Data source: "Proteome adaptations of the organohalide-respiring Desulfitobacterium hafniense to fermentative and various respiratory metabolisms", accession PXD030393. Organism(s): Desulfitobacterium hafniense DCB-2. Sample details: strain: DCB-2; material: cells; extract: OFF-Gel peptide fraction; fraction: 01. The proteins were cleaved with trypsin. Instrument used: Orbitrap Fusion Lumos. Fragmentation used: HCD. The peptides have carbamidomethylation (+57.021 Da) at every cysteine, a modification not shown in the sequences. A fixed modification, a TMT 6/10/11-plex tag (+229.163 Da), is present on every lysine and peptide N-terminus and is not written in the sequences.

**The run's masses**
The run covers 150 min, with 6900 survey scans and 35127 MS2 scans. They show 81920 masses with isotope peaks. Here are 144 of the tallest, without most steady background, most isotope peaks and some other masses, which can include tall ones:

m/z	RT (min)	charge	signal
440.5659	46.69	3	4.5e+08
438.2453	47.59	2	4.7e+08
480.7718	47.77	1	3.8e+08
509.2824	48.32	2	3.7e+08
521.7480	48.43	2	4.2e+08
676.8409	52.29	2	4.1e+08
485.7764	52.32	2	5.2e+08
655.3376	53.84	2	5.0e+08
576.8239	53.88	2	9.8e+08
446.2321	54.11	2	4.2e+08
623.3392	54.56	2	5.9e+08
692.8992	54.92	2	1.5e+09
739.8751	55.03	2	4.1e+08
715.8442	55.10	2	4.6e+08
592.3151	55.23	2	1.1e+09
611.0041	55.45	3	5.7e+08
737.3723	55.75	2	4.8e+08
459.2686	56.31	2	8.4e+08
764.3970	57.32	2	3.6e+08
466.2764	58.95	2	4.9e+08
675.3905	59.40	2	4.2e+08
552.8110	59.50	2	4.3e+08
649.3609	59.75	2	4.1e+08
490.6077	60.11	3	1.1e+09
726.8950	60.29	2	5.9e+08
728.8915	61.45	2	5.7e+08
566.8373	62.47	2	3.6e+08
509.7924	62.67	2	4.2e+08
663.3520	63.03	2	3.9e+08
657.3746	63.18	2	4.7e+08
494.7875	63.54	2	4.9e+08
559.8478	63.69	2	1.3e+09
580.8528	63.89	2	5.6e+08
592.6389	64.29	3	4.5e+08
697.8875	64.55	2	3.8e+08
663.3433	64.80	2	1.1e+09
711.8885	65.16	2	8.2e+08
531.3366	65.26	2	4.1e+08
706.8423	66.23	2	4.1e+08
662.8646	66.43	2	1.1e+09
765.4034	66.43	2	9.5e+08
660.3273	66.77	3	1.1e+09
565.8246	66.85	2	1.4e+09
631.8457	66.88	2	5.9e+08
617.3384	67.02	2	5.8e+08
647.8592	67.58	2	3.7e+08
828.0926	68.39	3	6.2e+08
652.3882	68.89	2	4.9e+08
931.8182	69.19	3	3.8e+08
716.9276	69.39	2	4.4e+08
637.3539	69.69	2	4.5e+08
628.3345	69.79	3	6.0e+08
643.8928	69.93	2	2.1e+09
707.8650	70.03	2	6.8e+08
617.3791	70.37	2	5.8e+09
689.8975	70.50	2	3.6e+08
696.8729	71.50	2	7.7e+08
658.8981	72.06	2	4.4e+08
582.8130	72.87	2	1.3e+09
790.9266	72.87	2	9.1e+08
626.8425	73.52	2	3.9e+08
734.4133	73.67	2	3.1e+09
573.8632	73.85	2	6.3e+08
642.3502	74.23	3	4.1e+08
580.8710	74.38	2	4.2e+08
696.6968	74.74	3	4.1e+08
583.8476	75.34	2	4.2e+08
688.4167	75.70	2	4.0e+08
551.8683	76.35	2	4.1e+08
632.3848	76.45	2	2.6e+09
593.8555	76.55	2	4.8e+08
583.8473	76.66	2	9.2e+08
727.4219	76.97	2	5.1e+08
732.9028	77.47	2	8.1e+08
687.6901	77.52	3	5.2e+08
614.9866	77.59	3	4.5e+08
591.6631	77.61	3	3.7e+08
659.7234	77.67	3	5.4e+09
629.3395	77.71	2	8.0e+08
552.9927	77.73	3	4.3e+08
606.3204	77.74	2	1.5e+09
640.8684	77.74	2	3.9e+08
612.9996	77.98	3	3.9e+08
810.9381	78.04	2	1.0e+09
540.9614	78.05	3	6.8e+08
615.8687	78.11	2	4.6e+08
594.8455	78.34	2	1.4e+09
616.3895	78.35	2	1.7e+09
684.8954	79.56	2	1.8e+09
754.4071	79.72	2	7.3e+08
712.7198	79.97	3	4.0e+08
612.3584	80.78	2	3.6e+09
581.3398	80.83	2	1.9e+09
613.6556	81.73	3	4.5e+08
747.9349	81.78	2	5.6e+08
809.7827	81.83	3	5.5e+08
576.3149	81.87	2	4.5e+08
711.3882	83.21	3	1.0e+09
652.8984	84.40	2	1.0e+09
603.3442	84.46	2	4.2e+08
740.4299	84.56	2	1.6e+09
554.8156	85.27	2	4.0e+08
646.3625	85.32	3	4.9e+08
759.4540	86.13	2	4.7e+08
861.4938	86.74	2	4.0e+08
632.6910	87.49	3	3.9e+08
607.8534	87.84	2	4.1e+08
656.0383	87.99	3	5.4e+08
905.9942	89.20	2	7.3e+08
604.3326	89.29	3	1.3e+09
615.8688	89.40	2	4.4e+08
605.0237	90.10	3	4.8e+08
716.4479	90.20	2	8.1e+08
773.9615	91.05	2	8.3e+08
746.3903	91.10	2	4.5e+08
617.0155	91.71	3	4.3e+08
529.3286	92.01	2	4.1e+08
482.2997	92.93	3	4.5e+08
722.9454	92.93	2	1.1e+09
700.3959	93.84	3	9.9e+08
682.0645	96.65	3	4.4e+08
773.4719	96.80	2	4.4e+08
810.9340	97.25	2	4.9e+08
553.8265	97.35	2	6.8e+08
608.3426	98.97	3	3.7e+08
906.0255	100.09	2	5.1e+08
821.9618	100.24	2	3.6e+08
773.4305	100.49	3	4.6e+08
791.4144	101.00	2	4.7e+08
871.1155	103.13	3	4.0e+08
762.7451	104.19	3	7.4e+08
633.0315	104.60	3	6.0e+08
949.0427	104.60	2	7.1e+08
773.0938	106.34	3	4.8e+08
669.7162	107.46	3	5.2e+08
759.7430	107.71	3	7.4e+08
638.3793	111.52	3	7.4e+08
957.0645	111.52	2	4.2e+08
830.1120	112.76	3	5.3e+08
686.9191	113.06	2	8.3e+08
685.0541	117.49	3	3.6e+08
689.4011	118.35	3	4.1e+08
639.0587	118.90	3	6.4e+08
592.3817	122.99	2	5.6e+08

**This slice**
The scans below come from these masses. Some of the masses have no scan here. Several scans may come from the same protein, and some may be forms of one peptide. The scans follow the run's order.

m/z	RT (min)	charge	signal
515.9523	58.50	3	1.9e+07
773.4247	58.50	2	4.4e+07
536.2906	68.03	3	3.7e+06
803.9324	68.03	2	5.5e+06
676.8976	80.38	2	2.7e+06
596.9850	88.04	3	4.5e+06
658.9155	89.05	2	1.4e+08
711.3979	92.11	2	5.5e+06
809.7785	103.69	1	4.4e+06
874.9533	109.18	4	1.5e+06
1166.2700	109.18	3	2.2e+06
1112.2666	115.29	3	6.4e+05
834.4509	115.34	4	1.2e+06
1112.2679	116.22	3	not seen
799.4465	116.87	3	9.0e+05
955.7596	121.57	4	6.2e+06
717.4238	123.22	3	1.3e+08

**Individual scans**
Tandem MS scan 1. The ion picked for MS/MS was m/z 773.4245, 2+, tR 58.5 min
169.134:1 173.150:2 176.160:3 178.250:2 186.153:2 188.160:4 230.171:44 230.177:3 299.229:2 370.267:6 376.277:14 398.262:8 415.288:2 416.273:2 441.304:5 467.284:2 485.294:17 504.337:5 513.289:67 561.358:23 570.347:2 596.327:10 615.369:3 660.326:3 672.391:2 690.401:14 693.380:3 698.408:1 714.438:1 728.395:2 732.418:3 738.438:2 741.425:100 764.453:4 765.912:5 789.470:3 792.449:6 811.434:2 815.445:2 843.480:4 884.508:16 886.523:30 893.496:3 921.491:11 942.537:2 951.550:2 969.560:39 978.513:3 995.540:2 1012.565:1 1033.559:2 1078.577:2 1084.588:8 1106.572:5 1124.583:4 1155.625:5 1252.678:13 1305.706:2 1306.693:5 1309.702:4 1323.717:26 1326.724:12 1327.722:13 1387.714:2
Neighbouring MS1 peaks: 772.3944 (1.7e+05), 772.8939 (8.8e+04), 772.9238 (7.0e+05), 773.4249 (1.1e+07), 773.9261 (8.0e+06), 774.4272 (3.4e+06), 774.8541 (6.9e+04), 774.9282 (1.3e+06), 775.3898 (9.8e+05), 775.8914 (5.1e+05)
Marked peaks: 376.277 [y1 +K]; 504.337 [y2 +Q]; 561.358 [y3 +G]; 690.401 [y4 +E]; 789.470 [y5 +V]; 886.523 [y6 +P]; 1033.559 [y7 +M[Oxidation]]; 398.262 [b2 +PA]; 513.289 [b3 +D]; 660.326 [b4 +M[Oxidation]]; 672.391 [y4-H2O]; 969.560 [y7-CH4SO]; 1084.588 [y8-CH4SO]; 1155.625 [y9-CH4SO]; 596.327 [b4-CH4SO]; 693.380 [b5-CH4SO]; 792.449 [b6-CH4SO]; 921.491 [b7-CH4SO]; 978.513 [b8-CH4SO]; 1106.572 [b9-CH4SO]; 299.229 [a1]; 370.267 [a2]; 485.294 [a3]; 741.425 [parent-CH4SO++]; 230.171 [cleaved tag]
Ranked matches:
* PADM[Oxidation]PVEGQK (99%)
Source protein: ABC transporter substrate-binding protein (Dhaf_2828, B8FXD3)

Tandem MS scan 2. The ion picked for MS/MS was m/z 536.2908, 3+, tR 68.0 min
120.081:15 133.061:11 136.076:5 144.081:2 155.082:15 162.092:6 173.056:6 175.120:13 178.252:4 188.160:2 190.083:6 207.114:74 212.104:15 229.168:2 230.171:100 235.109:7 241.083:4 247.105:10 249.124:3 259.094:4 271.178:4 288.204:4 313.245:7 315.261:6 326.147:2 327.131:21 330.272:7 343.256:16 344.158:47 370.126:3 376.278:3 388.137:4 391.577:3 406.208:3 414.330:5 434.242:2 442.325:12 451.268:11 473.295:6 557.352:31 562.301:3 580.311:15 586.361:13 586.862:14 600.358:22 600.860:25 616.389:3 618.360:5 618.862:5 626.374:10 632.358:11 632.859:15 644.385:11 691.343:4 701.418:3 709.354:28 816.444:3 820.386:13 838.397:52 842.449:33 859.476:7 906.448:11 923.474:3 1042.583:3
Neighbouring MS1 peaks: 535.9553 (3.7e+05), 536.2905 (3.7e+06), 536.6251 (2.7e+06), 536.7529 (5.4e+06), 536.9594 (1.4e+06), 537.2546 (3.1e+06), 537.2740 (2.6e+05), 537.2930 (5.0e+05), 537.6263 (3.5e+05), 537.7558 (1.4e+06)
Marked peaks: 133.061 [y1 +N]; 190.083 [y2 +G]; 247.105 [y3 +G]; 344.158 [y4 +P]; 701.418 [y5 +K]; 816.444 [y6 +D]; 343.256 [b1 +L]; 442.325 [b2 +V]; 557.352 [b3 +D]; 644.385 [b4 +S]; 906.448 [b6 +M[Oxidation]D]; 632.358 [b7++ +K]; 173.056 [y2-NH3]; 326.147 [y4-H2O]; 327.131 [y4-NH3]; 626.374 [b4-H2O]; 842.449 [b6-CH4SO]; 315.261 [a1]; 414.330 [a2]; 616.389 [a4]; 212.104 [int PGG]; 230.171 [cleaved tag]; 632.859 [b7++ M+1]
Ranked matches:
* LVDSM[Oxidation]DKPGGN (99%)
Source protein: ABC transporter substrate-binding protein (Dhaf_2828, B8FXD3)

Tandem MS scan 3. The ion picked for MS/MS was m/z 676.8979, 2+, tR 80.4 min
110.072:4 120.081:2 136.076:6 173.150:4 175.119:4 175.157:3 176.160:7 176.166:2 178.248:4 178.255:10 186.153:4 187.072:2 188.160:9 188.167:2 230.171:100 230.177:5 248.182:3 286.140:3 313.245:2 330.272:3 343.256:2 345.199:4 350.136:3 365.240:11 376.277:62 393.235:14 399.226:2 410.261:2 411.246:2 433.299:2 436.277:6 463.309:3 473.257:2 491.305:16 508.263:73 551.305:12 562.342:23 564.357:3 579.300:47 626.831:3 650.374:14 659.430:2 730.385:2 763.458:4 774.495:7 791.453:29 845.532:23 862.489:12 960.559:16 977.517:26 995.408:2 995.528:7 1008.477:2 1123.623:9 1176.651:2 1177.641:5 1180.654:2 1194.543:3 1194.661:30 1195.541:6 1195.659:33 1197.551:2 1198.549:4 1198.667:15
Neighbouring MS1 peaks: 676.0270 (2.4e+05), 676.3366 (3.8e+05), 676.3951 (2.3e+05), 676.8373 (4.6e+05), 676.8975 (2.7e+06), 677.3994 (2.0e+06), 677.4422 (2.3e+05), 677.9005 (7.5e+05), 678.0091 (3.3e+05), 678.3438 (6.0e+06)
Marked peaks: 376.277 [y1 +K]; 491.305 [y2 +D]; 562.342 [y3 +A]; 774.495 [y5 +VL]; 845.532 [y6 +A]; 960.559 [y7 +D]; 393.235 [b1 +Y]; 508.263 [b2 +D]; 579.300 [b3 +A]; 791.453 [b5 +VL]; 862.489 [b6 +A]; 977.517 [b7 +D]; 365.240 [a1]; 551.305 [a3]; 763.458 [a5]; 187.072 [int DA]; 286.140 [int DAV]; 399.226 [int DAVL]; 136.076 [immonium Y]; 230.171 [cleaved tag]
Ranked matches:
* YDAVLADK (99%)
Source protein: Radical SAM domain protein (Dhaf_3126, B8G088)

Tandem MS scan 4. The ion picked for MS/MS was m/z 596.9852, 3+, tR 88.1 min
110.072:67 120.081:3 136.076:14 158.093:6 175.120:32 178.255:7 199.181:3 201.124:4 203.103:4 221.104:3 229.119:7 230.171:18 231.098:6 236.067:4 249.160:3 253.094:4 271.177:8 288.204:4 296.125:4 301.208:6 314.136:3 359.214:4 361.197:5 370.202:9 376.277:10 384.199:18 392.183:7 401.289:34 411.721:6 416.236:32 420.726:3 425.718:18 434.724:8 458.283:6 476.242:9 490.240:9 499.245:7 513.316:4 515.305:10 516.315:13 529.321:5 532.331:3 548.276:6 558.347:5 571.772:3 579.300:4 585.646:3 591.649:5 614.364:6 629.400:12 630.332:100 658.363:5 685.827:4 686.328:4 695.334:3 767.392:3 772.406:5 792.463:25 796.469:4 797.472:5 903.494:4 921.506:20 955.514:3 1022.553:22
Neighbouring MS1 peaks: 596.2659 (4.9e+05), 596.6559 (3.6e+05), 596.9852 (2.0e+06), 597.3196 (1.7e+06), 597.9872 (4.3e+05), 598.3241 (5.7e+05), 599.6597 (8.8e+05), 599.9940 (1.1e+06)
Marked peaks: 175.120 [y1 +R]; 288.204 [y2 +L]; 401.289 [y3 +L]; 516.315 [y4 +D]; 629.400 [y5 +I]; 792.463 [y6 +Y]; 921.506 [y7 +E]; 1022.553 [y8 +T]; 301.208 [b1 +A]; 416.236 [b2 +D]; 515.305 [b3 +V]; 630.332 [b4 +D]; 767.392 [b5 +H]; 384.199 [b5++]; 434.724 [b6++ +T]; 499.245 [b7++ +E]; 158.093 [y1-NH3]; 271.177 [y2-NH3]; 903.494 [y7-H2O]; 425.718 [b6-H2O++]; 490.240 [b7-H2O++]; 571.772 [b8-H2O++]; 685.827 [b10-H2O++]; 201.124 [int ID-CO]; 203.103 [int TE-CO]; 229.119 [int ID]; 231.098 [int TE]; 253.094 [int DH]; 392.183 [int YID]; 110.072 [immonium H]; 136.076 [immonium Y]; 230.171 [cleaved tag]; 686.328 [b10-H2O++ M+1]
Ranked matches:
* ADVDHTEYIDLLR (99%)
Source protein: Radical SAM domain protein (Dhaf_3126, B8G088)

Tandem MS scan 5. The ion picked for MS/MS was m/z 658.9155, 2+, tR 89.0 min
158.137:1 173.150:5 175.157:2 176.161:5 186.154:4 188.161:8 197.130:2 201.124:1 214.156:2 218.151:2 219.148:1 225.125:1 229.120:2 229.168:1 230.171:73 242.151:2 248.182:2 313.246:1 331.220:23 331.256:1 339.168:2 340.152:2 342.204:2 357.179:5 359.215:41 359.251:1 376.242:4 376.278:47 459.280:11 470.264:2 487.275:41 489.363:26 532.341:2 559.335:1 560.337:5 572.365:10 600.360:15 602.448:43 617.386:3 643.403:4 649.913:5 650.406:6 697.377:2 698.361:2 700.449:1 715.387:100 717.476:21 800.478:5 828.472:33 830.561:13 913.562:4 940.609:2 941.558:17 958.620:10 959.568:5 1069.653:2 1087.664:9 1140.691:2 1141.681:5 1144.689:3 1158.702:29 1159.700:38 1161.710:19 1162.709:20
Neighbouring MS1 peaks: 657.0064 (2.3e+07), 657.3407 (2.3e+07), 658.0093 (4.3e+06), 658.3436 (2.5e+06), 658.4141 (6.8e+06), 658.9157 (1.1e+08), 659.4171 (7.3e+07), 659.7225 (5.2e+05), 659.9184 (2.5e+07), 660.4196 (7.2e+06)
Marked peaks: 376.278 [y1 +K]; 489.363 [y2 +L]; 602.448 [y3 +L]; 717.476 [y4 +D]; 830.561 [y5 +L]; 958.620 [y6 +Q]; 359.215 [b1 +E]; 487.275 [b2 +Q]; 600.360 [b3 +L]; 715.387 [b4 +D]; 828.472 [b5 +L]; 941.558 [b6 +L]; 359.251 [y1-NH3]; 700.449 [y4-NH3]; 940.609 [y6-H2O]; 697.377 [b4-H2O]; 698.361 [b4-NH3]; 331.220 [a1]; 459.280 [a2]; 572.365 [a3]; 800.478 [a5]; 913.562 [a6]; 649.913 [parent-H2O++]; 650.406 [parent-NH3++]; 201.124 [int LD-CO]; 214.156 [int QL-CO]; 229.120 [int LD]; 242.151 [int QL]; 342.204 [int LDL]; 357.179 [int QLD]; 470.264 [int QLDL]; 230.171 [cleaved tag]
Ranked matches:
* EQLDLLK (99%)
Source protein: ABC transporter substrate-binding protein (Dhaf_2828, B8FXD3)

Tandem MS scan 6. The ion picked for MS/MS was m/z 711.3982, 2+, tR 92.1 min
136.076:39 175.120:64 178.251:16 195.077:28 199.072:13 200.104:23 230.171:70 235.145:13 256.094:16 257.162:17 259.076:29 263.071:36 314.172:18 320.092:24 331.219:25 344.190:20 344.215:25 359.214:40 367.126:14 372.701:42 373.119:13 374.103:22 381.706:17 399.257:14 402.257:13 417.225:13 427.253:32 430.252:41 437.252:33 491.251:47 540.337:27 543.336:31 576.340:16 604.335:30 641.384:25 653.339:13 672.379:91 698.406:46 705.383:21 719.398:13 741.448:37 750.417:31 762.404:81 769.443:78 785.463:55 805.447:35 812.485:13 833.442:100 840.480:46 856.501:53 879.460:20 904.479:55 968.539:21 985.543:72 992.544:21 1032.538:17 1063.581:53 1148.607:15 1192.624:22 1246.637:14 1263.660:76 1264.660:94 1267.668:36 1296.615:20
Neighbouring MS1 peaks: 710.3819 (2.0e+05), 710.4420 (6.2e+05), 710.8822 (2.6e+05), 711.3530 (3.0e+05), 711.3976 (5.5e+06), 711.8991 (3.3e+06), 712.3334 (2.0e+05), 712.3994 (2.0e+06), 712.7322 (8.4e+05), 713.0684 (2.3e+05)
Marked peaks: 175.120 [y1 +R]; 437.252 [y3 +YV]; 750.417 [y6 +LAE]; 879.460 [y7 +E]; 992.544 [y8 +I]; 1063.581 [y9 +A]; 359.214 [b1 +E]; 430.252 [b2 +A]; 543.336 [b3 +I]; 672.379 [b4 +E]; 785.463 [b5 +L]; 856.501 [b6 +A]; 985.543 [b7 +E]; 1148.607 [b8 +Y]; 257.162 [y2-NH3]; 331.219 [a1]; 402.257 [a2]; 314.172 [int AIE]; 136.076 [immonium Y]; 230.171 [cleaved tag]
Ranked matches:
* EAIELAEYVR (99%)
Source protein: Radical SAM domain protein (Dhaf_3126, B8G088)

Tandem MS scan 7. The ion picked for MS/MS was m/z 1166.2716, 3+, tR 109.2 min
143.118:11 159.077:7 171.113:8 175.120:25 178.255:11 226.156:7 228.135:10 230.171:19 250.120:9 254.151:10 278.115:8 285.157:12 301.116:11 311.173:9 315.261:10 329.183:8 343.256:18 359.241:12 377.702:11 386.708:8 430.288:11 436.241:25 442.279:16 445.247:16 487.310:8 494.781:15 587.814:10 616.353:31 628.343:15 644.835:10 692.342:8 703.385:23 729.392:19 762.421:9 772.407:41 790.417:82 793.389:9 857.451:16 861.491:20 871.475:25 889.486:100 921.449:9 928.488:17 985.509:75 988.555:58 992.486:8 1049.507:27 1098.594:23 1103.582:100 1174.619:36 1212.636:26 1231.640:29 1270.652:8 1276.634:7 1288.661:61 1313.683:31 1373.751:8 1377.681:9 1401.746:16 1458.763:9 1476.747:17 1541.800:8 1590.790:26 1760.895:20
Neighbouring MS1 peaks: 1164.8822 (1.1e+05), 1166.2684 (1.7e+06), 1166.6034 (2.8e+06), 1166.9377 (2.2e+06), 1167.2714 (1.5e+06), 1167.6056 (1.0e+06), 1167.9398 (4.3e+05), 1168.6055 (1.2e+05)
Marked peaks: 175.120 [y1 +R]; 359.241 [y3 +AL]; 692.342 [y6 +GEM[Oxidation]]; 793.389 [y7 +T]; 921.449 [y8 +Q]; 992.486 [y9 +A]; 1049.507 [y10 +G]; 1276.634 [y12 +NL]; 1377.681 [y13 +T]; 343.256 [b1 +I]; 430.288 [b2 +S]; 487.310 [b3 +G]; 616.353 [b4 +E]; 703.385 [b5 +S]; 790.417 [b6 +S]; 889.486 [b7 +V]; 988.555 [b8 +V]; 1103.582 [b9 +D]; 1174.619 [b10 +A]; 1231.640 [b11 +G]; 1288.661 [b12 +G]; 1401.746 [b13 +L]; 1458.763 [b14 +G]; 442.279 [y4-CH4SO]; 628.343 [y6-CH4SO]; 729.392 [y7-CH4SO]; 857.451 [y8-CH4SO]; 928.488 [y9-CH4SO]; 985.509 [y10-CH4SO]; 1098.594 [y11-CH4SO]; 1212.636 [y12-CH4SO]; 1313.683 [y13-CH4SO]; 1476.747 [y14-CH4SO]; 1590.790 [y15-CH4SO]; 1760.895 [y17-CH4SO]; 772.407 [b6-H2O]; 871.475 [b7-H2O]; 1270.652 [b12-H2O]; 1541.800 [b15-H2O]; 315.261 [a1]; 762.421 [a6]; 861.491 [a7]; 1373.751 [a13]; 143.118 [int GL-CO]; 159.077 [int GT]; 171.113 [int GL]; 228.135 [int IN]; 250.120 [int NY-CO]; 278.115 [int NY]; 285.157 [int GIN]; 301.116 [int DAGG]; 311.173 [int TNL-H2O]; 329.183 [int TNL]; 230.171 [cleaved tag]
Ranked matches:
* ISGESSVVDAGGLGTIGINYTNLGAQTGEM[Oxidation]ALR (99%)
Source protein: ABC transporter substrate-binding protein (Dhaf_2828, B8FXD3)

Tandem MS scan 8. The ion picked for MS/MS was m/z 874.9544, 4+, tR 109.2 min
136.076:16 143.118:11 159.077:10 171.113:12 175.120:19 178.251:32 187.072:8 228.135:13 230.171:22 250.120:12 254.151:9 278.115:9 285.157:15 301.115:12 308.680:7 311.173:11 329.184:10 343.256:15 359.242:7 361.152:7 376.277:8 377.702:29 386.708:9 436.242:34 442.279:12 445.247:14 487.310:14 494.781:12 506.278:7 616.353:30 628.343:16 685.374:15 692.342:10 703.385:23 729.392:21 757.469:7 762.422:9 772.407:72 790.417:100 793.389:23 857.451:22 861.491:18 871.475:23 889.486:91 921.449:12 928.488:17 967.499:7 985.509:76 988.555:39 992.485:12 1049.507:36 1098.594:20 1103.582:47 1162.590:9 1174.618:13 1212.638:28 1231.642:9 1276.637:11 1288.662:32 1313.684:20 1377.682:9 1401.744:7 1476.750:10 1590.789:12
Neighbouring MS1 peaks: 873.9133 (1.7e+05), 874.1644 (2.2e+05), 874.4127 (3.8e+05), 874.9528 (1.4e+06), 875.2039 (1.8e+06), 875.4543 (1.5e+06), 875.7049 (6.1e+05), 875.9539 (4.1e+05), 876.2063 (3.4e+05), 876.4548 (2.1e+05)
Same neutral mass as scan 7, at another charge and at about the same time. Shared peaks include scan 7's y3, y6, y7, y8, y9, y10, y12 and y13.
Marked peaks: 175.120 [y1 +R]; 359.242 [y3 +AL]; 506.278 [y4 +M[Oxidation]]; 692.342 [y6 +GE]; 793.389 [y7 +T]; 921.449 [y8 +Q]; 992.485 [y9 +A]; 1049.507 [y10 +G]; 1162.590 [y11 +L]; 1276.637 [y12 +N]; 1377.682 [y13 +T]; 343.256 [b1 +I]; 487.310 [b3 +SG]; 616.353 [b4 +E]; 703.385 [b5 +S]; 790.417 [b6 +S]; 889.486 [b7 +V]; 988.555 [b8 +V]; 1103.582 [b9 +D]; 1174.618 [b10 +A]; 1231.642 [b11 +G]; 1288.662 [b12 +G]; 1401.744 [b13 +L]; 442.279 [y4-CH4SO]; 628.343 [y6-CH4SO]; 729.392 [y7-CH4SO]; 857.451 [y8-CH4SO]; 928.488 [y9-CH4SO]; 985.509 [y10-CH4SO]; 1098.594 [y11-CH4SO]; 1212.638 [y12-CH4SO]; 1313.684 [y13-CH4SO]; 1476.750 [y14-CH4SO]; 1590.789 [y15-CH4SO]; 685.374 [b5-H2O]; 772.407 [b6-H2O]; 871.475 [b7-H2O]; 762.422 [a6]; 861.491 [a7]; 143.118 [int GL-CO]; 159.077 [int GT]; 171.113 [int GL]; 187.072 [int GE]; 228.135 [int IN]; 250.120 [int NY-CO]; 278.115 [int NY]; 285.157 [int GIN]; 301.115 [int DAGG]; 311.173 [int TNL-H2O]; 329.184 [int TNL]; 136.076 [immonium Y]; 230.171 [cleaved tag]
Ranked matches:
* ISGESSVVDAGGLGTIGINYTNLGAQTGEM[Oxidation]ALR (99%)
Source protein: ABC transporter substrate-binding protein (Dhaf_2828, B8FXD3)

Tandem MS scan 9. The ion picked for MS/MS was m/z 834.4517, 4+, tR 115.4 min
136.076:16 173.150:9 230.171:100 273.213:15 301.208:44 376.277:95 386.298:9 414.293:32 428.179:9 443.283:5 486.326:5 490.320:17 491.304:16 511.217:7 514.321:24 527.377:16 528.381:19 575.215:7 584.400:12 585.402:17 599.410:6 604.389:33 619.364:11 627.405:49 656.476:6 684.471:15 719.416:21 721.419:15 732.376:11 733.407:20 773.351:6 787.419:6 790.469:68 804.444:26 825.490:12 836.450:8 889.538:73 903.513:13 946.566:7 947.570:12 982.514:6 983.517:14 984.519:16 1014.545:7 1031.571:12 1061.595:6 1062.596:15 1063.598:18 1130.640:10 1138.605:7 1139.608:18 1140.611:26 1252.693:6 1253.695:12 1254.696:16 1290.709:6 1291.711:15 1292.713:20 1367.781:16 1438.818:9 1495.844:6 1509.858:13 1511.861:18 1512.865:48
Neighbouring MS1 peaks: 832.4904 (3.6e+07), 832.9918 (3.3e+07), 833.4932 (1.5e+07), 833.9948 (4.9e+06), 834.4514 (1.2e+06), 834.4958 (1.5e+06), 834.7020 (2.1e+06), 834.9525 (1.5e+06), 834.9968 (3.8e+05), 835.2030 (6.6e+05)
Marked peaks: 376.277 [y1 +K]; 490.320 [y2 +N]; 619.364 [y3 +E]; 733.407 [y4 +N]; 804.444 [y5 +A]; 903.513 [y6 +V]; 1031.571 [y7 +Q]; 1130.640 [y8 +V]; 443.283 [b2 +VN]; 514.321 [b3 +A]; 627.405 [b4 +I]; 790.469 [b5 +Y]; 889.538 [b6 +V]; 787.419 [y5-NH3]; 1014.545 [y7-NH3]; 486.326 [a3]; 599.410 [a4]; 428.179 [int PTDN]; 575.215 [int PTDNM[Oxidation]]; 136.076 [immonium Y]; 230.171 [cleaved tag]
Ranked matches:
* VNAIYVPTDNM[Oxidation]VVSAAQSVVQVANENK (99%)
Source protein: ABC transporter substrate-binding protein (Dhaf_2828, B8FXD3)

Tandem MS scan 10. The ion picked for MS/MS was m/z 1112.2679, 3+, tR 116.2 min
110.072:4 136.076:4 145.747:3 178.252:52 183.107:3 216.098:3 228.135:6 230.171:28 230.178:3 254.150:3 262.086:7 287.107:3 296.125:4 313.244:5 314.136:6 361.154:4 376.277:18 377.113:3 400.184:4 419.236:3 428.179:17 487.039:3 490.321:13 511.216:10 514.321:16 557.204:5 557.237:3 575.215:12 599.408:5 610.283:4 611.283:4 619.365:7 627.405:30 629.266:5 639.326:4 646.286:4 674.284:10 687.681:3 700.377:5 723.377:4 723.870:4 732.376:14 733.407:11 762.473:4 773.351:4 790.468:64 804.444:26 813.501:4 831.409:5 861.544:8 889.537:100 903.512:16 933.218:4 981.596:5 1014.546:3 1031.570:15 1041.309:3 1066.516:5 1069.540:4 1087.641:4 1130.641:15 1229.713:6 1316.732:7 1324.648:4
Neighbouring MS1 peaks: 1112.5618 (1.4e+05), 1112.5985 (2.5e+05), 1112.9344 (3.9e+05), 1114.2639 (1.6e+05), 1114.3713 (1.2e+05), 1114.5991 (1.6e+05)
Same neutral mass as scan 9, in a different charge state. Shared peaks include scan 9's y1, y2, y3, y4, y5, y6, y7 and y8.
Marked peaks: 376.277 [y1 +K]; 490.321 [y2 +N]; 619.365 [y3 +E]; 733.407 [y4 +N]; 804.444 [y5 +A]; 903.512 [y6 +V]; 1031.570 [y7 +Q]; 1130.641 [y8 +V]; 1229.713 [y9 +V]; 1316.732 [y10 +S]; 514.321 [b3 +VNA]; 627.405 [b4 +I]; 790.468 [b5 +Y]; 889.537 [b6 +V]; 1087.641 [b8 +PT]; 1014.546 [y7-NH3]; 599.408 [a4]; 762.473 [a5]; 861.544 [a6]; 216.098 [int QS]; 228.135 [int VQ]; 262.086 [int NM[Oxidation]]; 296.125 [int PTD-H2O]; 314.136 [int PTD]; 361.154 [int NM[Oxidation]V]; 377.113 [int DNM[Oxidation]]; 428.179 [int PTDN]; 575.215 [int PTDNM[Oxidation]]; 674.284 [int PTDNM[Oxidation]V]; 136.076 [immonium Y]; 230.171 [cleaved tag]
Ranked matches:
* VNAIYVPTDNM[Oxidation]VVSAAQSVVQVANENK (99%)
Source protein: ABC transporter substrate-binding protein (Dhaf_2828, B8FXD3)

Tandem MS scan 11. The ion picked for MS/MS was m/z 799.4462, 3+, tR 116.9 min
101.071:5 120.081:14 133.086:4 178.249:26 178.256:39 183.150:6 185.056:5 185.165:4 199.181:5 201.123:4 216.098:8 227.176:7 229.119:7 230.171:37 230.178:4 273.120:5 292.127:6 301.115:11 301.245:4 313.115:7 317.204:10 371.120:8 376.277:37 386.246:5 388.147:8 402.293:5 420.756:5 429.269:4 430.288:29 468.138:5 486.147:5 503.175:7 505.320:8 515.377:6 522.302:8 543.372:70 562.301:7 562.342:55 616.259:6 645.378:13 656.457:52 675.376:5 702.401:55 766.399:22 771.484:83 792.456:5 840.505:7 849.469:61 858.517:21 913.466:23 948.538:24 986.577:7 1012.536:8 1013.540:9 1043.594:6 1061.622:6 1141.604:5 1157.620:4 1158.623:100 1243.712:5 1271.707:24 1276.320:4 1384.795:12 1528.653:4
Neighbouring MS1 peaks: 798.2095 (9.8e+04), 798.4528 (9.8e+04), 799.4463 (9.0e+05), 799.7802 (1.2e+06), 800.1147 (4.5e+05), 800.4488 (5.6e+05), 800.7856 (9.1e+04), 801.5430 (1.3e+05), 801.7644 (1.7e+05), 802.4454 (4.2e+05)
Marked peaks: 376.277 [y1 +K]; 505.320 [y2 +E]; 562.342 [y3 +G]; 766.399 [y5 +GM[Oxidation]]; 913.466 [y6 +F]; 1012.536 [y7 +V]; 317.204 [b1 +S]; 430.288 [b2 +I]; 543.372 [b3 +L]; 656.457 [b4 +L]; 771.484 [b5 +D]; 858.517 [b6 +S]; 986.577 [b7 +Q]; 1043.594 [b8 +G]; 1158.623 [b9 +D]; 1271.707 [b10 +L]; 1384.795 [b11 +L]; 645.378 [y4-CH4SO]; 702.401 [y5-CH4SO]; 849.469 [y6-CH4SO]; 948.538 [y7-CH4SO]; 1061.622 [y8-CH4SO]; 840.505 [b6-H2O]; 1141.604 [b9-NH3]; 402.293 [a2]; 515.377 [a3]; 1243.712 [a10]; 199.181 [int IL-CO]; 201.123 [int LD-CO]; 216.098 [int SQ]; 227.176 [int IL]; 229.119 [int LD]; 273.120 [int SQG]; 301.115 [int QGD]; 388.147 [int DSQG]; 101.071 [immonium Q]; 120.081 [immonium F]; 230.171 [cleaved tag]; 1013.540 [y7 M+1]
Ranked matches:
* SILLDSQGDLLVFGM[Oxidation]GEK (99%)
Source protein: Radical SAM domain protein (Dhaf_3126, B8G088)

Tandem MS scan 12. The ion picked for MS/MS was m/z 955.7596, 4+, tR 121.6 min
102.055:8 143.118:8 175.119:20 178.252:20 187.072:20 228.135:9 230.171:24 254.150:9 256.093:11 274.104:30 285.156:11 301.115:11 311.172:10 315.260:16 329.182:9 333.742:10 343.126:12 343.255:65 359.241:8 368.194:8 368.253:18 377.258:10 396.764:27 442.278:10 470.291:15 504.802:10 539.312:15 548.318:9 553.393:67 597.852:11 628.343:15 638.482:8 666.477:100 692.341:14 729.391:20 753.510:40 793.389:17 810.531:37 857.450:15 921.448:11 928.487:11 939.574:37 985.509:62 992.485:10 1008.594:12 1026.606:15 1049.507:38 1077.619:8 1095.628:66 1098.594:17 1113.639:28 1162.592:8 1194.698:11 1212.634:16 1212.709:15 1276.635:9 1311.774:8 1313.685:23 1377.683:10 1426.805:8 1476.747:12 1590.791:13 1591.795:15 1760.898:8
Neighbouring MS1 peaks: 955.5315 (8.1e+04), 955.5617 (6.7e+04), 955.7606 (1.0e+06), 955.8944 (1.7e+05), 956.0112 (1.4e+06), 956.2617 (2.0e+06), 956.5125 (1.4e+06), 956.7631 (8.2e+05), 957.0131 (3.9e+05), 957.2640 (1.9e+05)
Against scan 7, the neutral mass is about 323.22 Da heavier. Shared peaks include scan 7's y3, y6, y7, y8, y9, y10, y12 and y13. Shifted by that mass: that scan's b2 to 753.510 (b5 here), b3 to 810.531 (b6 here), b4 to 939.574 (b7 here), b5 to 1026.606 (b8 here), b6 to 1113.639 (b9 here).
Marked peaks: 175.119 [y1 +R]; 359.241 [y3 +AL]; 692.341 [y6 +GEM[Oxidation]]; 793.389 [y7 +T]; 921.448 [y8 +Q]; 992.485 [y9 +A]; 1049.507 [y10 +G]; 1162.592 [y11 +L]; 1276.635 [y12 +N]; 1377.683 [y13 +T]; 343.255 [b1 +I]; 553.393 [b3 +PL]; 666.477 [b4 +I]; 753.510 [b5 +S]; 810.531 [b6 +G]; 939.574 [b7 +E]; 1026.606 [b8 +S]; 1113.639 [b9 +S]; 1212.709 [b10 +V]; 1311.774 [b11 +V]; 1426.805 [b12 +D]; 442.278 [y4-CH4SO]; 628.343 [y6-CH4SO]; 729.391 [y7-CH4SO]; 857.450 [y8-CH4SO]; 928.487 [y9-CH4SO]; 985.509 [y10-CH4SO]; 1098.594 [y11-CH4SO]; 1212.634 [y12-CH4SO]; 1313.685 [y13-CH4SO]; 1476.747 [y14-CH4SO]; 1590.791 [y15-CH4SO]; 1760.898 [y17-CH4SO]; 1008.594 [b8-H2O]; 1095.628 [b9-H2O]; 1194.698 [b10-H2O]; 315.260 [a1]; 638.482 [a4]; 187.072 [int GE]; 228.135 [int IN]; 256.093 [int SGE-H2O]; 274.104 [int SGE]; 285.156 [int GIN]; 301.115 [int DAGG]; 311.172 [int TNL-H2O]; 329.182 [int TNL]; 102.055 [immonium E]; 230.171 [cleaved tag]; 1591.795 [y15-CH4SO M+1]
Ranked matches:
* IPLISGESSVVDAGGLGTIGINYTNLGAQTGEM[Oxidation]ALR (99%)
Source protein: ABC transporter substrate-binding protein (Dhaf_2828, B8FXD3)

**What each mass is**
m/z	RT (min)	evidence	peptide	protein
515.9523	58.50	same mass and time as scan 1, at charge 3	PADM[Oxidation]PVEGQK	ABC transporter substrate-binding protein (B8FXD3)
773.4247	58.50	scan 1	PADM[Oxidation]PVEGQK	ABC transporter substrate-binding protein (B8FXD3)
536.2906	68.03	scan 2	LVDSM[Oxidation]DKPGGN	ABC transporter substrate-binding protein (B8FXD3)
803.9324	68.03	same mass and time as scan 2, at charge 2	LVDSM[Oxidation]DKPGGN	ABC transporter substrate-binding protein (B8FXD3)
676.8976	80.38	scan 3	YDAVLADK	Radical SAM domain protein (B8G088)
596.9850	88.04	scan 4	ADVDHTEYIDLLR	Radical SAM domain protein (B8G088)
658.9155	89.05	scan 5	EQLDLLK	ABC transporter substrate-binding protein (B8FXD3)
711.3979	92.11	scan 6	EAIELAEYVR	Radical SAM domain protein (B8G088)
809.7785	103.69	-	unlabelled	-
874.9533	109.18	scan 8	ISGESSVVDAGGLGTIGINYTNLGAQTGEM[Oxidation]ALR	ABC transporter substrate-binding protein (B8FXD3)
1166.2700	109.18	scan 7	ISGESSVVDAGGLGTIGINYTNLGAQTGEM[Oxidation]ALR	ABC transporter substrate-binding protein (B8FXD3)
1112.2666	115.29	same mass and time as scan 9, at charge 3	VNAIYVPTDNM[Oxidation]VVSAAQSVVQVANENK	ABC transporter substrate-binding protein (B8FXD3)
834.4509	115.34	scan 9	VNAIYVPTDNM[Oxidation]VVSAAQSVVQVANENK	ABC transporter substrate-binding protein (B8FXD3)
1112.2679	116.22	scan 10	VNAIYVPTDNM[Oxidation]VVSAAQSVVQVANENK	ABC transporter substrate-binding protein (B8FXD3)
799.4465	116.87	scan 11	SILLDSQGDLLVFGM[Oxidation]GEK	Radical SAM domain protein (B8G088)
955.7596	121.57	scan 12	IPLISGESSVVDAGGLGTIGINYTNLGAQTGEM[Oxidation]ALR	ABC transporter substrate-binding protein (B8FXD3)
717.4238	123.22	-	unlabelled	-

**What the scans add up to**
- Scans 1, 2, 5, 7, 8, 9, 10 and 12: 6 peptides of ABC transporter substrate-binding protein (Dhaf_2828, B8FXD3). These scans cover residues 146-156, 168-174, 234-296 and 303-312 of its 341 residues.
- Scans 3, 4, 6 and 11: 4 peptides of Radical SAM domain protein (Dhaf_3126, B8G088). These scans cover residues 162-179, 391-403, 422-429 and 504-513 of its 642 residues.